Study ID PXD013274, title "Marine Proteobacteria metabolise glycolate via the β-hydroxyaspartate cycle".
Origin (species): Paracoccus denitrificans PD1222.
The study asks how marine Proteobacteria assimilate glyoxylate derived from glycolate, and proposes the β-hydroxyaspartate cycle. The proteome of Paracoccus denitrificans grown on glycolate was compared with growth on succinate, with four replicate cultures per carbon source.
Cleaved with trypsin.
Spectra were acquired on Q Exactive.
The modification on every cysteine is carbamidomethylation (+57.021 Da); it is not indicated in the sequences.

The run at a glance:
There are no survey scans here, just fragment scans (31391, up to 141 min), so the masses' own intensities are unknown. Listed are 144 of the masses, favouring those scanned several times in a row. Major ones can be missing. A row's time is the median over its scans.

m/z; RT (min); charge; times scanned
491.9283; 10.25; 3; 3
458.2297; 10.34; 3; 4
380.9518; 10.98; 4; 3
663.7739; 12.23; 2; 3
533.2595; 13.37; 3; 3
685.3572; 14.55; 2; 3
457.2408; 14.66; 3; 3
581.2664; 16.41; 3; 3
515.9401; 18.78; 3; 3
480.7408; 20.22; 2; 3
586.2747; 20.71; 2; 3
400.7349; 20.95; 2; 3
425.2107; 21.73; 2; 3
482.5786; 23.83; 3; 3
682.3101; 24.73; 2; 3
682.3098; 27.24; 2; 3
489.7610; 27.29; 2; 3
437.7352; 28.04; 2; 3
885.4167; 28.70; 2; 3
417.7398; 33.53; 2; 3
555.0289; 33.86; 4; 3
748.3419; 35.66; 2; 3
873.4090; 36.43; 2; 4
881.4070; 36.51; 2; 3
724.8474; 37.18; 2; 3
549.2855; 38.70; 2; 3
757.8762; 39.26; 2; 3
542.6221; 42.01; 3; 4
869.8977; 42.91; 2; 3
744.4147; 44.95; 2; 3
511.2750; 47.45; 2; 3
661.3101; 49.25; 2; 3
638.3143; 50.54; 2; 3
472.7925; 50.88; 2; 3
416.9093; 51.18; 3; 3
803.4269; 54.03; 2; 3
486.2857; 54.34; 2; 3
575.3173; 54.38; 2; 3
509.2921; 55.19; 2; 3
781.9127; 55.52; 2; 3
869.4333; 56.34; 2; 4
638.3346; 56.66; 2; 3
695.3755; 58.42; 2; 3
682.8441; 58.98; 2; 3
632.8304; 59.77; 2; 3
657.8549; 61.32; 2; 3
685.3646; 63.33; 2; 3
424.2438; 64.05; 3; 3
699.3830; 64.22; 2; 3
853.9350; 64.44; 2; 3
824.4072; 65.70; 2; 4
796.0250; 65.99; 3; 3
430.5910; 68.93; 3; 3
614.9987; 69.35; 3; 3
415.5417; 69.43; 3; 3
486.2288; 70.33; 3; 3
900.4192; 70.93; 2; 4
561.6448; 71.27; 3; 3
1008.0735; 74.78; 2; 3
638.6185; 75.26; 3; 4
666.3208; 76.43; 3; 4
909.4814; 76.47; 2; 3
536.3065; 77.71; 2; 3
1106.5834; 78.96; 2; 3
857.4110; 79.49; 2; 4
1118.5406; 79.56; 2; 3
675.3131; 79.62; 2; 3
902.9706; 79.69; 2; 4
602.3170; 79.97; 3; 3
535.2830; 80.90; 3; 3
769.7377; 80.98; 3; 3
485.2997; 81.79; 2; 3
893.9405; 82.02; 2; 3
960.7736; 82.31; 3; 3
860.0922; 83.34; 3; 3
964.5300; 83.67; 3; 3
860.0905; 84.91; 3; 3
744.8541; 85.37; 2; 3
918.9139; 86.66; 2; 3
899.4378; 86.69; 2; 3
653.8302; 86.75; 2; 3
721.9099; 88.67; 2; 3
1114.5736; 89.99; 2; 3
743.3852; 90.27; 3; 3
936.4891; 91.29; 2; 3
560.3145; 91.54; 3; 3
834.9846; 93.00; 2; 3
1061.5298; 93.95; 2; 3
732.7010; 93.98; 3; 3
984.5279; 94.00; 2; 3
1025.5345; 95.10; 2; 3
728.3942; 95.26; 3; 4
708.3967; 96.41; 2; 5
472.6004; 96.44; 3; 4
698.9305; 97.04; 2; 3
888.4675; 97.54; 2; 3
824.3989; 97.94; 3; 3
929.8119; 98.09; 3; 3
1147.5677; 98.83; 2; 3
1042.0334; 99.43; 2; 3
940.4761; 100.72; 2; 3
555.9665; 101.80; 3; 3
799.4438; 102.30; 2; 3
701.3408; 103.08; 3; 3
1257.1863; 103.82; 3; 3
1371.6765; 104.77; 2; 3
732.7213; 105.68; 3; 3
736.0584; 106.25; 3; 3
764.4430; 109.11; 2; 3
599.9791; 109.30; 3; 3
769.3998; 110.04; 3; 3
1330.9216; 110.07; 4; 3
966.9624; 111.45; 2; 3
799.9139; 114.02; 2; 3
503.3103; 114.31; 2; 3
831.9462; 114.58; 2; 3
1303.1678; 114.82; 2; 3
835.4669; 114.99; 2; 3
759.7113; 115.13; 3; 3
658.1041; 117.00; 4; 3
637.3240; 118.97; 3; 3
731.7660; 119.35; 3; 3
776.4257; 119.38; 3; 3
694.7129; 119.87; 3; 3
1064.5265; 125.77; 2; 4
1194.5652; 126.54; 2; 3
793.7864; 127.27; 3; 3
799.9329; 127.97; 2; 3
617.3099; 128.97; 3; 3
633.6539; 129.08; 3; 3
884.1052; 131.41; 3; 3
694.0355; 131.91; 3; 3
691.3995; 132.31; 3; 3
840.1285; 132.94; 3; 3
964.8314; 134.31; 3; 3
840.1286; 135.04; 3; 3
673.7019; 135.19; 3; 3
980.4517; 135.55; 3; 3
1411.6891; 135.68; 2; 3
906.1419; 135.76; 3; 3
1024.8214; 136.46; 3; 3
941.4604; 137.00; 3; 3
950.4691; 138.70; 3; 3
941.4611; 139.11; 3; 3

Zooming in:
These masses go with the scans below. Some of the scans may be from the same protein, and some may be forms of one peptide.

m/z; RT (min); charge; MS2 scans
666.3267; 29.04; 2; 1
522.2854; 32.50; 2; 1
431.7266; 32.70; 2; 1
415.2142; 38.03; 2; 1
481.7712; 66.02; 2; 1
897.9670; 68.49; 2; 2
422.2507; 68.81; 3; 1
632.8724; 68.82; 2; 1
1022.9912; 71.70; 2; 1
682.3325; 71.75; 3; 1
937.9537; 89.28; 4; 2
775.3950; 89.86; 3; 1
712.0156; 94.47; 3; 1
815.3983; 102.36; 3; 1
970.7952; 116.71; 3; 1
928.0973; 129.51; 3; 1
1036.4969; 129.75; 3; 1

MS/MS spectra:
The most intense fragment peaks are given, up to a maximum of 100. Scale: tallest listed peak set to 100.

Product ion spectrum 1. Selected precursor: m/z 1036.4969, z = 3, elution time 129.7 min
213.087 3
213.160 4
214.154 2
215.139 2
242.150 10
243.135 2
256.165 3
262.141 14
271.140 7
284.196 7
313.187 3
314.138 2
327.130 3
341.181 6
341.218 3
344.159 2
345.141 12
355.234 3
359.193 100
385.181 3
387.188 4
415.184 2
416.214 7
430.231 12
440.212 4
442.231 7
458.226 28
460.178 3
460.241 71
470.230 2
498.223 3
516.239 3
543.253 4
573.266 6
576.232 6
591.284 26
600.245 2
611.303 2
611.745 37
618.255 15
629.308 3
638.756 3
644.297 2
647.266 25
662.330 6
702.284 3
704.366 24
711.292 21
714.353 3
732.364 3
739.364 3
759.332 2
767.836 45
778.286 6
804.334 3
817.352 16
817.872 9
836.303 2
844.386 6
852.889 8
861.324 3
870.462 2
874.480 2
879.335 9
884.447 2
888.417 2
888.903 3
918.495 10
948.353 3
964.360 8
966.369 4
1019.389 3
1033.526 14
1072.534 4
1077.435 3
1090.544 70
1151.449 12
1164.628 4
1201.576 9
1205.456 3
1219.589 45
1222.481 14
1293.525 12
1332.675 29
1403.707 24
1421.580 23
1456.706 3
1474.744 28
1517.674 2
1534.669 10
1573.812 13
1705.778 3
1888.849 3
Peaks accounted for: y2 = 262.14, y3 = 359.19, y4 = 460.24, y5 = 591.28, y6 = 704.37, y8 = 918.50, y9 = 1033.53, y10 = 1090.54, y11 = 1219.59, y12 = 1332.68, y13 = 1403.71, y14 = 1474.74, y15 = 1573.81, b4 = 345.14, b5 = 458.23, b6 = 618.26, b7 = 778.29, b8 = 879.34, b9 = 966.37, b11 = 1151.45, b12 = 1222.48, b13 = 1293.53, b14 = 1421.58, b15 = 1534.67, y3-18 = 341.18, y4-18 = 442.23, y5-18 = 573.27, y10-18 = 1072.53, y11-18 = 1201.58, b4-18 = 327.13, b5-18 = 440.21, b6-18 = 600.25, b8-18 = 861.32, b9-18 = 948.35, b10-18 = 1019.39, b12-17 = 1205.46, a5 = 430.23, internal PD = 213.09, internal IV = 213.16, internal QI-28 = 214.15, internal TI = 215.14, internal QI = 242.15, internal LE = 243.14, internal AAL = 256.17, internal AAQ = 271.14, internal IVA = 284.20, internal AQI = 313.19, internal TPD = 314.14, internal QIV = 341.22, internal SANA = 344.16, internal IVAA = 355.23, internal NAAQ = 385.18, internal ASDI = 387.19, internal LEGD = 415.18
Assignment: AASDICCTSANAAQIVAALEGDTIIMTPDK 99%

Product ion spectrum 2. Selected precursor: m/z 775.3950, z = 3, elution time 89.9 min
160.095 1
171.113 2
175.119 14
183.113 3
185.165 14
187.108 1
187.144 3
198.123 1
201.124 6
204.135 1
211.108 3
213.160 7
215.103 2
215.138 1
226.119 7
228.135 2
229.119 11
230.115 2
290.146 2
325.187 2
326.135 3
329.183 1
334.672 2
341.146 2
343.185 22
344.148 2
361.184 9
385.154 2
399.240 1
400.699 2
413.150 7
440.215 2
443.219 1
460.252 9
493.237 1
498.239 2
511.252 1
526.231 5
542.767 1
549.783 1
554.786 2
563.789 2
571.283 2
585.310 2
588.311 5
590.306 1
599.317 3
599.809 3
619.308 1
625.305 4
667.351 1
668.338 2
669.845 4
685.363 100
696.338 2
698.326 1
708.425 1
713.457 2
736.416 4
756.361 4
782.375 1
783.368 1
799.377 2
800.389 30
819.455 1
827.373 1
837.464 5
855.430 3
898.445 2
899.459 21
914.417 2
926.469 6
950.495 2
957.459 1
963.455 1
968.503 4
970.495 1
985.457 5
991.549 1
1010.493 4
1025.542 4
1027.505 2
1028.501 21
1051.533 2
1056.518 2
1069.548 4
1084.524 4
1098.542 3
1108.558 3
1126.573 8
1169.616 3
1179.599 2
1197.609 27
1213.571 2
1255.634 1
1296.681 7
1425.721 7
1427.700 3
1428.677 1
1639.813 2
Peaks accounted for: y1 = 175.12, y2 = 290.15, y3 = 361.18, y4 = 460.25, y5 = 588.31, y6 = 685.36, y6^2 = 343.19, y7 = 800.39, y7^2 = 400.70, y8 = 899.46, y9 = 1028.50, y11^2 = 599.81, y12 = 1255.63, y19^2 = 1056.52, b2 = 213.16, b3 = 399.24, b6 = 736.42, b7 = 837.46, b8 = 968.50, b9 = 1069.55, b10 = 1126.57, b10^2 = 563.79, b11 = 1197.61, b12 = 1296.68, b13 = 1425.72, b15 = 1639.81, y5-17 = 571.28, y6-18 = 667.35, y6-17 = 668.34, y6-17^2 = 334.67, y7-18 = 782.38, y7-17 = 783.37, y9-18 = 1010.49, y12-18^2 = 619.31, b7-18 = 819.46, b8-18 = 950.50, b9-18 = 1051.53, b10-18 = 1108.56, b10-18^2 = 554.79, b11-18 = 1179.60, b11-18^2 = 590.31, a2 = 185.17, a11 = 1169.62, internal AV = 171.11, internal SL-18 = 183.11, internal VD-28 = 187.11, internal PQ-28 = 198.12, internal SL = 201.12, internal VE-18 = 211.11, internal VD = 215.10, internal PQ = 226.12, internal QV = 228.14, internal VE = 229.12, internal TGA = 230.12, internal PQV = 325.19, internal EVD-18 = 326.14, internal TGAV = 329.18, internal DPQ = 341.15, internal EVD = 344.15, internal VDPQ = 440.22, internal PQVAD = 511.25
Assignment: VLWSLHTMTGAVEVDPQVADR 99%

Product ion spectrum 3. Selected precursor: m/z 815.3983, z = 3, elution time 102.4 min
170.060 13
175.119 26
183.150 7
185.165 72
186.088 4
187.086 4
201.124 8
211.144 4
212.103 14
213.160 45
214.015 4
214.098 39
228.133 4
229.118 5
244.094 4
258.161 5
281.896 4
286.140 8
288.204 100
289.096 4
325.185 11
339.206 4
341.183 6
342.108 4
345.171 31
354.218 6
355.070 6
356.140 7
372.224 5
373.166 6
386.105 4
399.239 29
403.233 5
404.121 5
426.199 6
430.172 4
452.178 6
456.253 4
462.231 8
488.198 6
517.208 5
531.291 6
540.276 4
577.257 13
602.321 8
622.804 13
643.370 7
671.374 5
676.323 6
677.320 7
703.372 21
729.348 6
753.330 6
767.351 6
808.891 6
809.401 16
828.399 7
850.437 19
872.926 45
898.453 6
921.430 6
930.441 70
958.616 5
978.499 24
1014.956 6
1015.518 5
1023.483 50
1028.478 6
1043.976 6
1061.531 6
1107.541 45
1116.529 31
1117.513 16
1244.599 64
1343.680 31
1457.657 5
Peaks accounted for: y1 = 175.12, y2 = 288.20, y3 = 403.23, y4 = 531.29, y5 = 602.32, y6 = 703.37, y7 = 850.44, y8 = 978.50, y9 = 1107.54, y10 = 1244.60, y10^2 = 622.80, y11 = 1343.68, y13^2 = 808.89, y15^2 = 872.93, y16^2 = 930.44, y17^2 = 1023.48, y18^2 = 1116.53, b2 = 213.16, b3 = 399.24, b7 = 828.40, y16-18^2 = 921.43, y17-17^2 = 1014.96, a2 = 185.17, p-18^3 = 809.40, internal DL-28 = 201.12, internal DL = 229.12, internal QD = 244.09, internal GAC = 289.10, internal WW-28 = 345.17, internal WW = 373.17, internal DGAC = 404.12, internal WDGA = 430.17
Assignment: IVWWDGACIVHEQFTAQDLR 99%

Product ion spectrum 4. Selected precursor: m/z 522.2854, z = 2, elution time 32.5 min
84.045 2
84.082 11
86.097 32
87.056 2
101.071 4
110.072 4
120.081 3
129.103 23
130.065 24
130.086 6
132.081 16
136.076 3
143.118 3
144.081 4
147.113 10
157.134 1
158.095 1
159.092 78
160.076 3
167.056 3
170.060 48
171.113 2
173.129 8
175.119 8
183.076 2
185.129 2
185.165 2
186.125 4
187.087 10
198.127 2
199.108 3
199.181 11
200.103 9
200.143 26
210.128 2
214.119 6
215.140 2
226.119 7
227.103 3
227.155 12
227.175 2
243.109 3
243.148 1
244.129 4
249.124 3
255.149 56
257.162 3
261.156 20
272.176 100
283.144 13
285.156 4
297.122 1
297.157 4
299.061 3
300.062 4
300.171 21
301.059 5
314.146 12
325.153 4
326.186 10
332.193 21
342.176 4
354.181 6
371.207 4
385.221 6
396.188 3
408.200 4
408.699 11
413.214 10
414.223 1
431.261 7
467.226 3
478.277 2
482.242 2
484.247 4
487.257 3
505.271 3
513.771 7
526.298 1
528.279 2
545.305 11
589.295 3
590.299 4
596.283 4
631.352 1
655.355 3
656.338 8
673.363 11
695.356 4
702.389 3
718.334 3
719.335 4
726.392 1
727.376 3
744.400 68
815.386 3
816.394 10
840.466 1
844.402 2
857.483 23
Peaks accounted for: y1 = 147.11, y2 = 261.16, y3 = 332.19, y4 = 431.26, y5 = 545.31, y6 = 673.36, y7 = 744.40, y8 = 857.48, b2 = 300.17, b3 = 371.21, y1-18 = 129.10, y1-17 = 130.09, y2-17 = 244.13, y5-17 = 528.28, y6-17 = 656.34, y7-17 = 727.38, b4-17 = 482.24, b5-17 = 596.28, b6-17 = 695.36, a2 = 272.18, p-17^2 = 513.77, internal VA-28 = 143.12, internal LA-28 = 157.13, internal VA = 171.11, internal LA = 185.13, internal NV-28 = 186.13, internal AQ = 200.10, internal NV = 214.12, internal QN = 243.11, internal NVA = 285.16, internal AQN = 314.15, internal QNV = 342.18, internal AQNV = 413.21, Imm-Q-17 = 84.05, Imm-K-17 = 84.08, Imm-L/I = 86.10, Imm-N = 87.06, Imm-Q = 101.07, Imm-W = 159.09
Assignment: WLAQNVANK 99%

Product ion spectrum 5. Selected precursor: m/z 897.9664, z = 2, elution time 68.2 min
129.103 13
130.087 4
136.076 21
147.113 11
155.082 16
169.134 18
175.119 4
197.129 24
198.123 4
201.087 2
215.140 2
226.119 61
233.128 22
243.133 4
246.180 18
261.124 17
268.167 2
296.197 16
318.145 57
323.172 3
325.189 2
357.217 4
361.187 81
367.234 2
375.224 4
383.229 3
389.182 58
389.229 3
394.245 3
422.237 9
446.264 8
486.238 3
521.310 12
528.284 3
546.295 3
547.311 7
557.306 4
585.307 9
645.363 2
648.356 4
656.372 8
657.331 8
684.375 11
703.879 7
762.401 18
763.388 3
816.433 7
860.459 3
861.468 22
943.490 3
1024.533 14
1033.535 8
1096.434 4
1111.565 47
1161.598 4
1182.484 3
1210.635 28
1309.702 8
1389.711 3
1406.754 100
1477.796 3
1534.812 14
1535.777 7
Peaks accounted for: y1 = 147.11, y2 = 246.18, y3 = 375.22, y4 = 446.26, y5 = 547.31, y6 = 648.36, y7 = 762.40, y8 = 861.47, y9 = 1024.53, y10 = 1111.57, y11 = 1210.64, y12 = 1309.70, y13 = 1406.75, y13^2 = 703.88, y14 = 1477.80, y15 = 1534.81, y16^2 = 816.43, b2 = 261.12, b3 = 318.15, b4 = 389.18, b5 = 486.24, b6 = 585.31, b7 = 684.38, b10 = 1033.54, y1-18 = 129.10, y1-17 = 130.09, y3-18 = 357.22, y8-18^2 = 422.24, a2 = 233.13, a4 = 361.19, a6 = 557.31, internal PG = 155.08, internal PV-28 = 169.13, internal PV = 197.13, internal AE = 201.09, internal PGA = 226.12, internal APV = 268.17, internal PVV = 296.20, internal PGAP = 323.17, internal GAPV = 325.19, internal APVV = 367.23, internal PVVS = 383.23, internal PGAPVV = 521.31, internal PVVSY = 546.30, internal PVVSYV = 645.36, Imm-Y = 136.08
Assignment: YPGAPVVSYVNTTAEVK 99%

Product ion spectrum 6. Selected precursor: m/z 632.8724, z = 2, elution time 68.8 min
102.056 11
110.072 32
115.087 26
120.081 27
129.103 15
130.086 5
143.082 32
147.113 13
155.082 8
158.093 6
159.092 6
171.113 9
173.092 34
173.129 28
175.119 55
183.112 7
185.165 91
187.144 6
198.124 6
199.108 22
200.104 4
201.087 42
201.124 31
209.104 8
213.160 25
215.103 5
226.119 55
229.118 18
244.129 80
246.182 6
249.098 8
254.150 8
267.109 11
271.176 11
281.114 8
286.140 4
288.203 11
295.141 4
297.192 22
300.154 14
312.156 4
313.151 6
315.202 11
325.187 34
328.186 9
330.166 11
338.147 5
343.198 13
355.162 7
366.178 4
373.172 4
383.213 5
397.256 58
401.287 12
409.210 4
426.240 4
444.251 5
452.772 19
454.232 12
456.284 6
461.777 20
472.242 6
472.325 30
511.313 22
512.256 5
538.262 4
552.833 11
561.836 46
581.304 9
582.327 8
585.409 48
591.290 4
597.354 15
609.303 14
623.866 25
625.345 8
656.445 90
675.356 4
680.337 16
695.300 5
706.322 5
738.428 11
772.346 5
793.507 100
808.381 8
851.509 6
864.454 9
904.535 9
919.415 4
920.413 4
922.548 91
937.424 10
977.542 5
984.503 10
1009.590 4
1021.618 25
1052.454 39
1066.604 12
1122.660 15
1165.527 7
Peaks accounted for: y1 = 175.12, y2 = 288.20, y3 = 401.29, y4 = 472.33, y5 = 585.41, y6 = 656.45, y7 = 793.51, y7^2 = 397.26, y8 = 922.55, y8^2 = 461.78, y9 = 1021.62, y9^2 = 511.31, y10 = 1122.66, y10^2 = 561.84, y11^2 = 597.35, b2 = 143.08, b3 = 244.13, b4 = 343.20, b5 = 472.24, b6 = 609.30, b7 = 680.34, b9 = 864.45, b10 = 977.54, y1-17 = 158.09, y2-17 = 271.18, y8-18 = 904.54, y8-18^2 = 452.77, y10-18^2 = 552.83, b3-18 = 226.12, b4-18 = 325.19, b5-18 = 454.23, b6-18 = 591.29, a2 = 115.09, a4 = 315.20, a6 = 581.30, p-18^2 = 623.87, internal AT-18 = 155.08, internal AT = 173.09, internal TV-28 = 173.13, internal TV-18 = 183.11, internal TV = 201.12, internal HA = 209.10, internal VE = 229.12, internal EH-18 = 249.10, internal EH = 267.11, internal TVE-18 = 312.16, internal TVE = 330.17, internal EHA = 338.15, internal VEH = 366.18, Imm-E = 102.06, Imm-H = 110.07
Assignment: AATVEHALALLR 99%

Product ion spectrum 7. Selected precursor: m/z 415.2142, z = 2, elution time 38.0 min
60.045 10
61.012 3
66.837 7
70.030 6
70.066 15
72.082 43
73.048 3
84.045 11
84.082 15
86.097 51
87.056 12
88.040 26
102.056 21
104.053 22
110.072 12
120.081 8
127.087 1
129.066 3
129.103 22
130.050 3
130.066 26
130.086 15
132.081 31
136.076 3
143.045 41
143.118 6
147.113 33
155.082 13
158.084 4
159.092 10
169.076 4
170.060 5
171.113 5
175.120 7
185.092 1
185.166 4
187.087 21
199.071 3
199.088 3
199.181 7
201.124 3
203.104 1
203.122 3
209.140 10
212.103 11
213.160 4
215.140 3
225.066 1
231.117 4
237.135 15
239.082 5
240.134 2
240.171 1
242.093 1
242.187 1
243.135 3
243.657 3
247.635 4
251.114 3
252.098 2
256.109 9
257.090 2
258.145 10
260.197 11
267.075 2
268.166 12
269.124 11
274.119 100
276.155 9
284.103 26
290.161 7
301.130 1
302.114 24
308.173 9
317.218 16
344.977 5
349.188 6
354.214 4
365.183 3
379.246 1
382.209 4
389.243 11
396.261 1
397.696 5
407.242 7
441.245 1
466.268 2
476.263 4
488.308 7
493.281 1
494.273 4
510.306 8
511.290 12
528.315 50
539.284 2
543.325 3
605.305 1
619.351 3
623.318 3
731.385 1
Peaks accounted for: y1 = 147.11, y2 = 260.20, y3 = 317.22, y5 = 528.32, b2 = 302.11, y1-18 = 129.10, y1-17 = 130.09, y2-18 = 242.19, y4-18 = 396.26, y5-17 = 511.29, y6-17^2 = 349.19, b2-18 = 284.10, a1 = 88.04, a2 = 274.12, internal PGL = 268.17, internal NPG = 269.12, internal NPGL = 382.21, Imm-P = 70.07, Imm-K-17 = 84.08, Imm-L/I = 86.10, Imm-N = 87.06, Imm-W = 159.09
Assignment: DWNPGLK 90%
Likely interfering peptide: HVAVSEMVIEK, 3+, precursor 414.56. Ions: b2 = 237.14, y2 = 276.16, b3 = 308.17, y3 = 389.24, b4 = 407.24, y4 = 488.31, b5 = 494.27, y5 = 619.35, b6 = 623.32

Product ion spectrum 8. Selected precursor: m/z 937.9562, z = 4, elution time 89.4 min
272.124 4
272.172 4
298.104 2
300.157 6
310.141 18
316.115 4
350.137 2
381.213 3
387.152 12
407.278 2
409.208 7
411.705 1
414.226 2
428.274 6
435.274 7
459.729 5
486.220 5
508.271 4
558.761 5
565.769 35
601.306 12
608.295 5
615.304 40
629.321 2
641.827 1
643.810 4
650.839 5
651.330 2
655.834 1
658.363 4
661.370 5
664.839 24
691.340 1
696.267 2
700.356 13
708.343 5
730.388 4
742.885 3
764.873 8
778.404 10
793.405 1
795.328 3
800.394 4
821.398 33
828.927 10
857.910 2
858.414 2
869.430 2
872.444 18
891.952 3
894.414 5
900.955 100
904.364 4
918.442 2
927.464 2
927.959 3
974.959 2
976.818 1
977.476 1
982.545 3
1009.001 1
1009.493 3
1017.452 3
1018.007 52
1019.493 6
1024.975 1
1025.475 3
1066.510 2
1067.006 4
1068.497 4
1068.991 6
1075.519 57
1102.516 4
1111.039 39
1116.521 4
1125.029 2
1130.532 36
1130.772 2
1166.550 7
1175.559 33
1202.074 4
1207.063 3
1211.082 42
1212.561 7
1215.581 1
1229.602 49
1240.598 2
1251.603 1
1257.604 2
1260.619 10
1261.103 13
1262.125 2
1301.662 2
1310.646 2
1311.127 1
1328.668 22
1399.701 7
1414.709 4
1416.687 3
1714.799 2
Peaks accounted for: y2 = 272.17, y3 = 428.27, y5 = 658.36, y10^2 = 629.32, y12^2 = 742.89, y13^2 = 778.40, y14^2 = 828.93, y15^2 = 872.44, y16^2 = 900.96, y18^2 = 1018.01, y19^2 = 1075.52, y20^2 = 1111.04, y21^2 = 1175.56, y22^2 = 1211.08, y23^2 = 1260.62, y27^3 = 976.82, b4 = 435.27, b6 = 661.37, b7 = 821.40, b8^2 = 459.73, b10 = 1130.53, b10^2 = 565.77, b11 = 1229.60, b11^2 = 615.30, b12 = 1328.67, b12^2 = 664.84, b13 = 1399.70, b13^2 = 700.36, b14^2 = 764.87, b15^2 = 800.39, b16 = 1714.80, b16^2 = 857.91, b18^2 = 974.96, y10-17 = 1240.60, y16-18^2 = 891.95, y17-18^2 = 927.46, y17-17^2 = 927.96, y18-18^2 = 1009.00, y18-17^2 = 1009.49, y19-18^2 = 1066.51, y19-17^2 = 1067.01, y20-17^2 = 1102.52, y21-18^2 = 1166.55, y22-18^2 = 1202.07, y23-18^2 = 1251.60, b12-18^2 = 655.83, a4 = 407.28, a7 = 793.41, internal AEA = 272.12, internal EAD-18 = 298.10, internal VAE = 300.16, internal PPD = 310.14, internal EAD = 316.12, internal ADY = 350.14, internal AEAD = 387.15, internal PPDV = 409.21, internal PECPPD = 696.27, b16^2+i = 858.41
Assignment: IIAHPECPPDVVAEADYAGSTANIQGWVETERPR 99%

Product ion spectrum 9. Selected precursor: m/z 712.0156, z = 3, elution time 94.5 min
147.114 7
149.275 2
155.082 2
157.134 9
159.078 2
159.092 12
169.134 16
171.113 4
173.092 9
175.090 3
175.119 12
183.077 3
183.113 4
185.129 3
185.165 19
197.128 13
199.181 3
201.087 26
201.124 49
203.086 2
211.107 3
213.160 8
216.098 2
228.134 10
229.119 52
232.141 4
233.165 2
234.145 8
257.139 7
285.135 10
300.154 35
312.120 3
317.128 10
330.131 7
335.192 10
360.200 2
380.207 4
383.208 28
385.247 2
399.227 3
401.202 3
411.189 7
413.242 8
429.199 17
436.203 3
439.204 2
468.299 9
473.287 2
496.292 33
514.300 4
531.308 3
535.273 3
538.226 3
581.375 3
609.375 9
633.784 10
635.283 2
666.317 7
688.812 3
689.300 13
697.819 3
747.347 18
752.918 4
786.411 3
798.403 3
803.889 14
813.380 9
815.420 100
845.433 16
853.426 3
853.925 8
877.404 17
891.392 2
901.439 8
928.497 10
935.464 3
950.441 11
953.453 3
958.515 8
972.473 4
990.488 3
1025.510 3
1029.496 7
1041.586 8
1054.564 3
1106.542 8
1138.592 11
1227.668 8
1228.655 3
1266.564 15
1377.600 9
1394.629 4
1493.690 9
Peaks accounted for: y1 = 147.11, y2 = 234.15, y3 = 335.19, y5 = 535.27, y6 = 666.32, y7 = 813.38, y8 = 950.44, y10 = 1106.54, y11 = 1266.56, y11^2 = 633.78, y12 = 1394.63, y12^2 = 697.82, y13 = 1493.69, y13^2 = 747.35, y14^2 = 803.89, y15^2 = 853.43, y17^2 = 953.45, b2 = 229.12, b3 = 300.15, b4 = 429.20, y3-18^2 = 159.09, y12-17 = 1377.60, y12-18^2 = 688.81, y12-17^2 = 689.30, b2-18 = 211.11, b4-18 = 411.19, a2 = 201.12, a4 = 401.20, internal EAE-18 = 312.12, internal CGV = 317.13, internal EAE = 330.13, internal AEVI = 413.24
Assignment: VEAEVIVQCGVHFMAETSK 99%

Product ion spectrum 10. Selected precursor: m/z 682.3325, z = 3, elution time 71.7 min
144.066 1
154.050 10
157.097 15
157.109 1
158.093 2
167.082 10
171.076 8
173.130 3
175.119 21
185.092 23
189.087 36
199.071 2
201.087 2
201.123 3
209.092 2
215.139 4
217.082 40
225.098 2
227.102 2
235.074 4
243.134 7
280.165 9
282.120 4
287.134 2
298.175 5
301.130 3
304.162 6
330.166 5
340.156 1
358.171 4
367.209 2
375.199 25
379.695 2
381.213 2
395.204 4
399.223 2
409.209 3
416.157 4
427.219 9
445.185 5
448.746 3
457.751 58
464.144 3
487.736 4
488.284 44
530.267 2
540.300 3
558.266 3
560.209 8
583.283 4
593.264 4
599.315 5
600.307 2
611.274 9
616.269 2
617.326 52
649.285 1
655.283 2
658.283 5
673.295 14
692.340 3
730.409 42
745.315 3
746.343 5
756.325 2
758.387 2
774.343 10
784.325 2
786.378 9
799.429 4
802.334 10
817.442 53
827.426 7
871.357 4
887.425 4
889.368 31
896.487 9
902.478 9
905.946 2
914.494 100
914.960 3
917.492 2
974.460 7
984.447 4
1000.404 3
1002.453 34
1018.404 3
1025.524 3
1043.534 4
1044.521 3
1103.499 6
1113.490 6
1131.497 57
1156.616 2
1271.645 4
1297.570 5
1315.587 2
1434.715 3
Peaks accounted for: y1 = 175.12, y2 = 304.16, y3 = 375.20, y4 = 488.28, y5 = 617.33, y6 = 730.41, y7 = 817.44, y8 = 914.49, y8^2 = 457.75, y9 = 1043.53, y10 = 1156.62, y11 = 1271.65, y12 = 1434.72, y16^2 = 914.96, b2 = 217.08, b3 = 330.17, b6 = 611.27, b7 = 774.34, b8 = 889.37, b8^2 = 445.19, b9 = 1002.45, b10 = 1131.50, b12 = 1315.59, y1-18 = 157.11, y1-17 = 158.09, y2-17 = 287.13, y3-17 = 358.17, y5-18 = 599.32, y7-18 = 799.43, y8-18 = 896.49, y8-18^2 = 448.75, y9-18 = 1025.52, y16-18^2 = 905.95, b2-18 = 199.07, b6-18 = 593.26, b7-18 = 756.33, b8-18 = 871.36, b9-18 = 984.45, b10-18 = 1113.49, b12-18 = 1297.57, b12-18^2 = 649.29, a2 = 189.09, a6 = 583.28, a7 = 746.34, a9 = 974.46, a10 = 1103.50, internal PS-28 = 157.10, internal PS-18 = 167.08, internal SL-28 = 173.13, internal PS = 185.09, internal AE = 201.09, internal SL = 201.12, internal EP-18 = 209.09, internal EL-28 = 215.14, internal SH = 225.10, internal EP = 227.10, internal EL = 243.13, internal PSL-18 = 280.17, internal GSH = 282.12, internal PSL = 298.18, internal HY = 301.13, internal LGSH = 395.20, internal HYD = 416.16, internal LEPS = 427.22, internal PSLEL = 540.30
Assignment: SELGSHYDLEPSLELAER 99%

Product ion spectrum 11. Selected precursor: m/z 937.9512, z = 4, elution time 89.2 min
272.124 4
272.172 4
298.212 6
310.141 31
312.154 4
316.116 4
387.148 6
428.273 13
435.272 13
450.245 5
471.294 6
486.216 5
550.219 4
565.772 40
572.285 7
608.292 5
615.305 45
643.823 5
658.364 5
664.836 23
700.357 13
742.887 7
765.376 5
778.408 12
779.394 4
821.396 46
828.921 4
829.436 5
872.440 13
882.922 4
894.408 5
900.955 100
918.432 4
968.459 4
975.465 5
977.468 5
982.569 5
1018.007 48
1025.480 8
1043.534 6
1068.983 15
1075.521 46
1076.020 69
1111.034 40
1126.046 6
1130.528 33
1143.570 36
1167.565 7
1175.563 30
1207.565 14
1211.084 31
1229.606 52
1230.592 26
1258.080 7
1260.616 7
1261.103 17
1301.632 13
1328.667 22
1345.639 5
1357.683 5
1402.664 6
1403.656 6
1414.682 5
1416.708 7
Same precursor as scan 8 and at about the same time. Recurring here: scan 8's y15^2, y16^2, y18^2, y19^2, y20^2, y21^2, y22^2 and y23^2.
Peaks accounted for: y2 = 272.17, y3 = 428.27, y5 = 658.36, y12^2 = 742.89, y13^2 = 778.41, y14^2 = 828.92, y15^2 = 872.44, y16^2 = 900.96, y18^2 = 1018.01, y19^2 = 1075.52, y20^2 = 1111.03, y21^2 = 1175.56, y22^2 = 1211.08, y23^2 = 1260.62, b3 = 298.21, b4 = 435.27, b7 = 821.40, b8 = 918.43, b10 = 1130.53, b10^2 = 565.77, b11 = 1229.61, b11^2 = 615.31, b12 = 1328.67, b12^2 = 664.84, b13^2 = 700.36, b25-18^2 = 1301.63, internal AEA = 272.12, internal PPD = 310.14, internal PDV = 312.15, internal EAD = 316.12, y19^2+i = 1076.02
Assignment: IIAHPECPPDVVAEADYAGSTANIQGWVETERPR 90%

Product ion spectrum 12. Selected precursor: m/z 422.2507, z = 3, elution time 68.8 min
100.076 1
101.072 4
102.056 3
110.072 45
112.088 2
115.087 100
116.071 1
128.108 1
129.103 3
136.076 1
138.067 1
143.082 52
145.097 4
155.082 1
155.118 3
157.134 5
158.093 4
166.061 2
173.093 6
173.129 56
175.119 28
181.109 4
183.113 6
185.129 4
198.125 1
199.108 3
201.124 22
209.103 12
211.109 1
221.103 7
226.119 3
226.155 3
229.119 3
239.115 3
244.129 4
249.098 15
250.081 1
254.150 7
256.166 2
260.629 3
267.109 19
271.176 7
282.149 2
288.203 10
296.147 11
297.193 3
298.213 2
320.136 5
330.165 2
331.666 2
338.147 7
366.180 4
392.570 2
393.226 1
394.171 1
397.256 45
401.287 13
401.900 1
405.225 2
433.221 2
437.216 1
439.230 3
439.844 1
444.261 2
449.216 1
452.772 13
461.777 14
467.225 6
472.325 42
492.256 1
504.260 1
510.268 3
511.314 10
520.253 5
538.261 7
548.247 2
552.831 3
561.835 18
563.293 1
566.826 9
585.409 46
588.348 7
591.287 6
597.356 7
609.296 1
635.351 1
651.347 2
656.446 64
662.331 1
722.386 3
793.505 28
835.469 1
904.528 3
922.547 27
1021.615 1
Same neutral mass as scan 6, in a different charge state and at about the same time. Shared peaks include that scan's y7, y7^2, y8, y8^2, y9, y9^2, y10^2 and y11^2.
Peaks accounted for: y1 = 175.12, y2 = 288.20, y3 = 401.29, y4 = 472.33, y5 = 585.41, y6 = 656.45, y7 = 793.51, y7^2 = 397.26, y8 = 922.55, y8^2 = 461.78, y9 = 1021.62, y9^2 = 511.31, y10^2 = 561.84, y11^2 = 597.36, b2 = 143.08, b3 = 244.13, b6 = 609.30, y1-17 = 158.09, y2-17 = 271.18, y8-18^2 = 452.77, y10-18^2 = 552.83, y11-18^2 = 588.35, b3-18 = 226.12, b6-18 = 591.29, b6-18^2 = 296.15, b7-18 = 662.33, b7-18^2 = 331.67, a2 = 115.09, internal AT-28 = 145.10, internal AT-18 = 155.08, internal AL-28 = 157.13, internal AT = 173.09, internal TV-28 = 173.13, internal HA-28 = 181.11, internal TV-18 = 183.11, internal AL = 185.13, internal TV = 201.12, internal HA = 209.10, internal VE-18 = 211.11, internal VE = 229.12, internal EH-28 = 239.12, internal EH-18 = 249.10, internal ALA = 256.17, internal EH = 267.11, internal LAL = 298.21, internal EHA-18 = 320.14, internal TVE = 330.17, internal EHA = 338.15, internal VEH = 366.18, internal HALA = 393.23, internal VEHA = 437.22, internal TVEH = 467.23, Imm-E = 102.06, Imm-H = 110.07, Imm-R-17 = 112.09
Assignment: AATVEHALALLR 99%

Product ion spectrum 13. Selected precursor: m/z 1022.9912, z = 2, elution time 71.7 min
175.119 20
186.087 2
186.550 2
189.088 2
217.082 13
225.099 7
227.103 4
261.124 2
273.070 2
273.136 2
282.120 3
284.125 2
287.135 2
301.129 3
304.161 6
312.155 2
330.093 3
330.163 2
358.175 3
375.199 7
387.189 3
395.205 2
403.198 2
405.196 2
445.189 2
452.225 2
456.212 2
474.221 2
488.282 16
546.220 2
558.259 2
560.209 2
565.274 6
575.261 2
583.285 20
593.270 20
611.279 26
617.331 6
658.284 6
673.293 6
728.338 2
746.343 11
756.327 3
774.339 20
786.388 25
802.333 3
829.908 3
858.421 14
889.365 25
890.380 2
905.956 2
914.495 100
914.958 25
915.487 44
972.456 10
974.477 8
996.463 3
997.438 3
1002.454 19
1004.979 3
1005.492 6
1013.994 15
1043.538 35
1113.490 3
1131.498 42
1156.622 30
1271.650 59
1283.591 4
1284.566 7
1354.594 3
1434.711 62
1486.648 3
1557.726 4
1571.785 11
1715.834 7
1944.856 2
The same neutral mass as scan 10, at another charge and at about the same time. Shared peaks include that scan's y4, y5, y8, y9, y10, y11, y12 and y16^2.
Peaks accounted for: y1 = 175.12, y2 = 304.16, y3 = 375.20, y4 = 488.28, y5 = 617.33, y8 = 914.50, y9 = 1043.54, y10 = 1156.62, y11 = 1271.65, y12 = 1434.71, y13 = 1571.79, y13^2 = 786.39, y14^2 = 829.91, y15 = 1715.83, y15^2 = 858.42, y16^2 = 914.96, b2 = 217.08, b3 = 330.16, b4 = 387.19, b5 = 474.22, b6 = 611.28, b7 = 774.34, b8 = 889.37, b9 = 1002.45, b10 = 1131.50, b14 = 1557.73, y2-17 = 287.14, y3-17 = 358.18, y16-18^2 = 905.96, b3-18 = 312.16, b5-18 = 456.21, b6-18 = 593.27, b7-18 = 756.33, b10-18 = 1113.49, a2 = 189.09, a6 = 583.29, a7 = 746.34, p-18^2 = 1013.99, internal SH = 225.10, internal EP = 227.10, internal HY-28 = 273.14, internal GSH = 282.12, internal HY = 301.13, internal LGSH = 395.21
Assignment: SELGSHYDLEPSLELAER 99%

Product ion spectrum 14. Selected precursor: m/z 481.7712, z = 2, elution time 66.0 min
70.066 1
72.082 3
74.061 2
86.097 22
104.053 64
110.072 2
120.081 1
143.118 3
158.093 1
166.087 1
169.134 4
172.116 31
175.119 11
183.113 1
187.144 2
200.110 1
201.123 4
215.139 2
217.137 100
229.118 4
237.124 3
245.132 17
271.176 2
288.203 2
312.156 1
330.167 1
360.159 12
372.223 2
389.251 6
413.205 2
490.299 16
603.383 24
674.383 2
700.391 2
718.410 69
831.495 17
Peaks accounted for: y1 = 175.12, y2 = 288.20, y3 = 389.25, y4 = 490.30, y5 = 603.38, y6 = 718.41, y7 = 831.50, b2 = 245.13, b3 = 360.16, y1-17 = 158.09, y2-17 = 271.18, y3-17 = 372.22, a2 = 217.14, internal LT-28 = 187.14, internal LD-28 = 201.12, internal LT = 215.14, internal LD = 229.12, internal DLT-18 = 312.16, internal DLT = 330.17, Imm-T = 74.06, Imm-L/I = 86.10, Imm-M = 104.05
Assignment: MLDLTTIR 99%

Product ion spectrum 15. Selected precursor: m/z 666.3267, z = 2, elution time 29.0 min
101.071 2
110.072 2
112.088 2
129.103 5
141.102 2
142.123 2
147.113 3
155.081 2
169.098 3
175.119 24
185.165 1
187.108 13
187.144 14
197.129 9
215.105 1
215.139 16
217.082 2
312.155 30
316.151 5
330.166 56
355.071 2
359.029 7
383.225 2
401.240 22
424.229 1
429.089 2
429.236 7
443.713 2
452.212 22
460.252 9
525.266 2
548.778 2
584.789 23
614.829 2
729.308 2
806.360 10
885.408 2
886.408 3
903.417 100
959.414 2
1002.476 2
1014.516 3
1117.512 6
Peaks accounted for: y1 = 175.12, y4 = 460.25, y8 = 806.36, y9 = 903.42, y9^2 = 452.21, y11 = 1117.51, b2 = 215.14, b3 = 330.17, b4 = 429.24, y9-18 = 885.41, b2-18 = 197.13, b3-18 = 312.16, a2 = 187.14, a4 = 401.24, internal PG = 155.08, internal DV-28 = 187.11, internal DV = 215.11, internal TD = 217.08, internal TDV = 316.15, Imm-R-17 = 112.09
Assignment: LTDVPGSSDAVDR 99%

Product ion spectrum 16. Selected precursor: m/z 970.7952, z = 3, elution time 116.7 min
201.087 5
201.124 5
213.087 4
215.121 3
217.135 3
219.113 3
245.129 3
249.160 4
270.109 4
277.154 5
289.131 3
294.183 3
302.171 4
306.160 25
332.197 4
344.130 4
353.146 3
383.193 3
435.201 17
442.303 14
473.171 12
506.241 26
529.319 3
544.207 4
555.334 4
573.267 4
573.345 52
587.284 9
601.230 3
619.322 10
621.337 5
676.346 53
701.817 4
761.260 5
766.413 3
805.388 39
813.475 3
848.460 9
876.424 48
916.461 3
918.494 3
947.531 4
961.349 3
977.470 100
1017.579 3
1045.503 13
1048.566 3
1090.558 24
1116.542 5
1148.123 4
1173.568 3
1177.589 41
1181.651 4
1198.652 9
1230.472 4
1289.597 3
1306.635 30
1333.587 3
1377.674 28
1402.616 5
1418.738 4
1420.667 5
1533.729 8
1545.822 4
Peaks accounted for: y2 = 306.16, y3 = 435.20, y4 = 506.24, y5 = 619.32, y6 = 676.35, y7 = 805.39, y8 = 876.42, y9 = 977.47, y10 = 1090.56, y11 = 1177.59, y12 = 1306.64, y13 = 1377.67, b4 = 442.30, b5 = 573.35, b8 = 916.46, b9 = 1045.50, b10 = 1116.54, b11 = 1173.57, b11^2 = 587.28, b12 = 1333.59, b14 = 1533.73, y2-17 = 289.13, y12-17 = 1289.60, b5-18 = 555.33, b13-18 = 1402.62, b13-18^2 = 701.82, internal EA = 201.09, internal TV = 201.12, internal PD = 213.09, internal SIT = 302.17, internal MPD = 344.13, internal PDME = 473.17, internal PDMEA = 544.21, internal PDMEAG = 601.23
Assignment: KTVLMPDMEAGCSLAESITAEGIAEMR 99%

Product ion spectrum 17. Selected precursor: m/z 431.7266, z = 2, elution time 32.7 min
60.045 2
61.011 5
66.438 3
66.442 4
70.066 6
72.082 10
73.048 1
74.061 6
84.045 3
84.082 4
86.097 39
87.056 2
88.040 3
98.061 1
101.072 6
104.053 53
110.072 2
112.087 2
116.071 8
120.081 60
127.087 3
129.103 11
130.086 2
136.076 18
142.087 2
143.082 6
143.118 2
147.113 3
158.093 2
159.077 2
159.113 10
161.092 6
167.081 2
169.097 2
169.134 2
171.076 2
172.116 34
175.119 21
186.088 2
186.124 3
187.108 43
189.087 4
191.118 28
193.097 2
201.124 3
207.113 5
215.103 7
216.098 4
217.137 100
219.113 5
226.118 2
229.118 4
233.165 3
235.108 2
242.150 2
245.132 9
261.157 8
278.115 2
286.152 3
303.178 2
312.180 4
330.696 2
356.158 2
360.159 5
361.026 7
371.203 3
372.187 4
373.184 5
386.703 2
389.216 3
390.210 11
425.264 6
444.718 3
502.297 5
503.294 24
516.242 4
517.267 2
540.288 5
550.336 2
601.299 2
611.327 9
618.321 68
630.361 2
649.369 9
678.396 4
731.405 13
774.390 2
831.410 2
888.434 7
Peaks accounted for: y1 = 175.12, y2 = 303.18, y3 = 390.21, y4 = 503.29, y5 = 618.32, y6 = 731.41, b2 = 245.13, b3 = 360.16, y1-17 = 158.09, y2-17 = 286.15, y3-17 = 373.18, y5-17 = 601.30, a2 = 217.14, internal LS = 201.12, internal SQ = 216.10, internal ID = 229.12, Imm-S = 60.05, Imm-Q-17 = 84.05, Imm-L/I = 86.10, Imm-D = 88.04, Imm-Q = 101.07, Imm-M = 104.05, Imm-R-17 = 112.09
Assignment: MIDLSQR 99%
Likely interfering peptide: AFSTGGYADIHR, 3+, precursor 432.21. Ions: b2 = 219.11, y2 = 312.18, y3 = 425.26, y4 = 540.29, y5 = 611.33, y6 = 774.39, y7 = 831.41, y8 = 888.43

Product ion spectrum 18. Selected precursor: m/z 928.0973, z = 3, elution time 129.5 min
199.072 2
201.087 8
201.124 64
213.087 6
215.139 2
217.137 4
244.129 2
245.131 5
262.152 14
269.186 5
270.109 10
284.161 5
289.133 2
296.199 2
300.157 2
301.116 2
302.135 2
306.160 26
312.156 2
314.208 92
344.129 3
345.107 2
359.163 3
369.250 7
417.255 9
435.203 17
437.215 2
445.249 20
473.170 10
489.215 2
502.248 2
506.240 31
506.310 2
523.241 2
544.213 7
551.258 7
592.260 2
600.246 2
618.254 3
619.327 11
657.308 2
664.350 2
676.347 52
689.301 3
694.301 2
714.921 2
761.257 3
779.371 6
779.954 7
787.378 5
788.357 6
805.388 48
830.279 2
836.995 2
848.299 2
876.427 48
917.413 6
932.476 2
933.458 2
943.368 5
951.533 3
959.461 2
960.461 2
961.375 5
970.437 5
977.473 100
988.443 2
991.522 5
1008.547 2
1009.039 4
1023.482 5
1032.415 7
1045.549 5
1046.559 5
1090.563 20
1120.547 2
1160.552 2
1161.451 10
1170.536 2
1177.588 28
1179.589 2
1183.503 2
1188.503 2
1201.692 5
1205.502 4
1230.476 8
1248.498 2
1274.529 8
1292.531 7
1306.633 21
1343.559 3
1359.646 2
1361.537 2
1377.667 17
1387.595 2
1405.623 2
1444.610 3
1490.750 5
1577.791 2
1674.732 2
Compared with scan 16, this peptide measures about 128.09 Da lighter. The peaks in common include that scan's y6, y7, y8, y9, y10, y11, y12 and y13. Moved by the same mass: that scan's b4 to 314.21 (b3 here), b5 to 445.25 (b4 here), b9 to 917.41 (b8 here), b10 to 988.44 (b9 here), b12 to 1205.50 (b11 here).
Peaks accounted for: y2 = 306.16, y3 = 435.20, y4 = 506.24, y5 = 619.33, y6 = 676.35, y7 = 805.39, y8 = 876.43, y9 = 977.47, y10 = 1090.56, y11 = 1177.59, y12 = 1306.63, y13 = 1377.67, y14 = 1490.75, y15 = 1577.79, b2 = 201.12, b3 = 314.21, b4 = 445.25, b8 = 917.41, b9 = 988.44, b11 = 1205.50, b12 = 1292.53, b13 = 1405.62, y2-17 = 289.13, y4-17 = 489.22, y7-18 = 787.38, y9-18 = 959.46, b3-18 = 296.20, b9-18 = 970.44, b12-18 = 1274.53, b16-18 = 1674.73, a4 = 417.26, a9 = 960.46, internal EA = 201.09, internal PD = 213.09, internal IT = 215.14, internal LM-28 = 217.14, internal LM = 245.13, internal EGI = 300.16, internal TAE = 302.14, internal MPD = 344.13, internal PDME = 473.17
Assignment: TVLMPDMEAGCSLAESITAEGIAEMR 99%

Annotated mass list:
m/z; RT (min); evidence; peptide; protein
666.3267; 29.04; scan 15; LTDVPGSSDAVDR; CinA domain protein (A1B888)
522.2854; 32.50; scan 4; WLAQNVANK; nadA
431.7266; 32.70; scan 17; MIDLSQR; nadA
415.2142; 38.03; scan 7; DWNPGLK; nadA
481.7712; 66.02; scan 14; MLDLTTIR; nadA
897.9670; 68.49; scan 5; YPGAPVVSYVNTTAEVK; nadA
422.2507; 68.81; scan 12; AATVEHALALLR; CinA domain protein (A1B888)
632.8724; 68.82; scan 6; AATVEHALALLR; CinA domain protein (A1B888)
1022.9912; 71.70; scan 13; SELGSHYDLEPSLELAER; nadA
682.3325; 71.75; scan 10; SELGSHYDLEPSLELAER; nadA
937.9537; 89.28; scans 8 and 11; IIAHPECPPDVVAEADYAGSTANIQGWVETERPR; nadA
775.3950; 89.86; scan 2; VLWSLHTMTGAVEVDPQVADR; nadA
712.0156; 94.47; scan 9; VEAEVIVQCGVHFMAETSK; nadA
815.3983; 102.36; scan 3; IVWWDGACIVHEQFTAQDLR; nadA
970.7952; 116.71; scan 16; KTVLMPDMEAGCSLAESITAEGIAEMR; nadA
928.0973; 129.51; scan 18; TVLMPDMEAGCSLAESITAEGIAEMR; nadA
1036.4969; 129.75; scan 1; AASDICCTSANAAQIVAALEGDTIIMTPDK; nadA

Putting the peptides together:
- Scans 1, 2, 3, 4, 5, 7, 8, 9, 10, 11, 13, 14, 16, 17 and 18: 13 peptides of Quinolinate synthase (nadA, A1BAF2). These scans cover residues 1-26, 95-113, 119-145, 148-203, 209-228, 232-272, 313-333 and 341-347 of its 350 residues.
- Scans 6, 12 and 15: 2 peptides of CinA domain protein (Pden_3665, A1B888). These scans cover residues 17-29 and 124-135 of its 139 residues.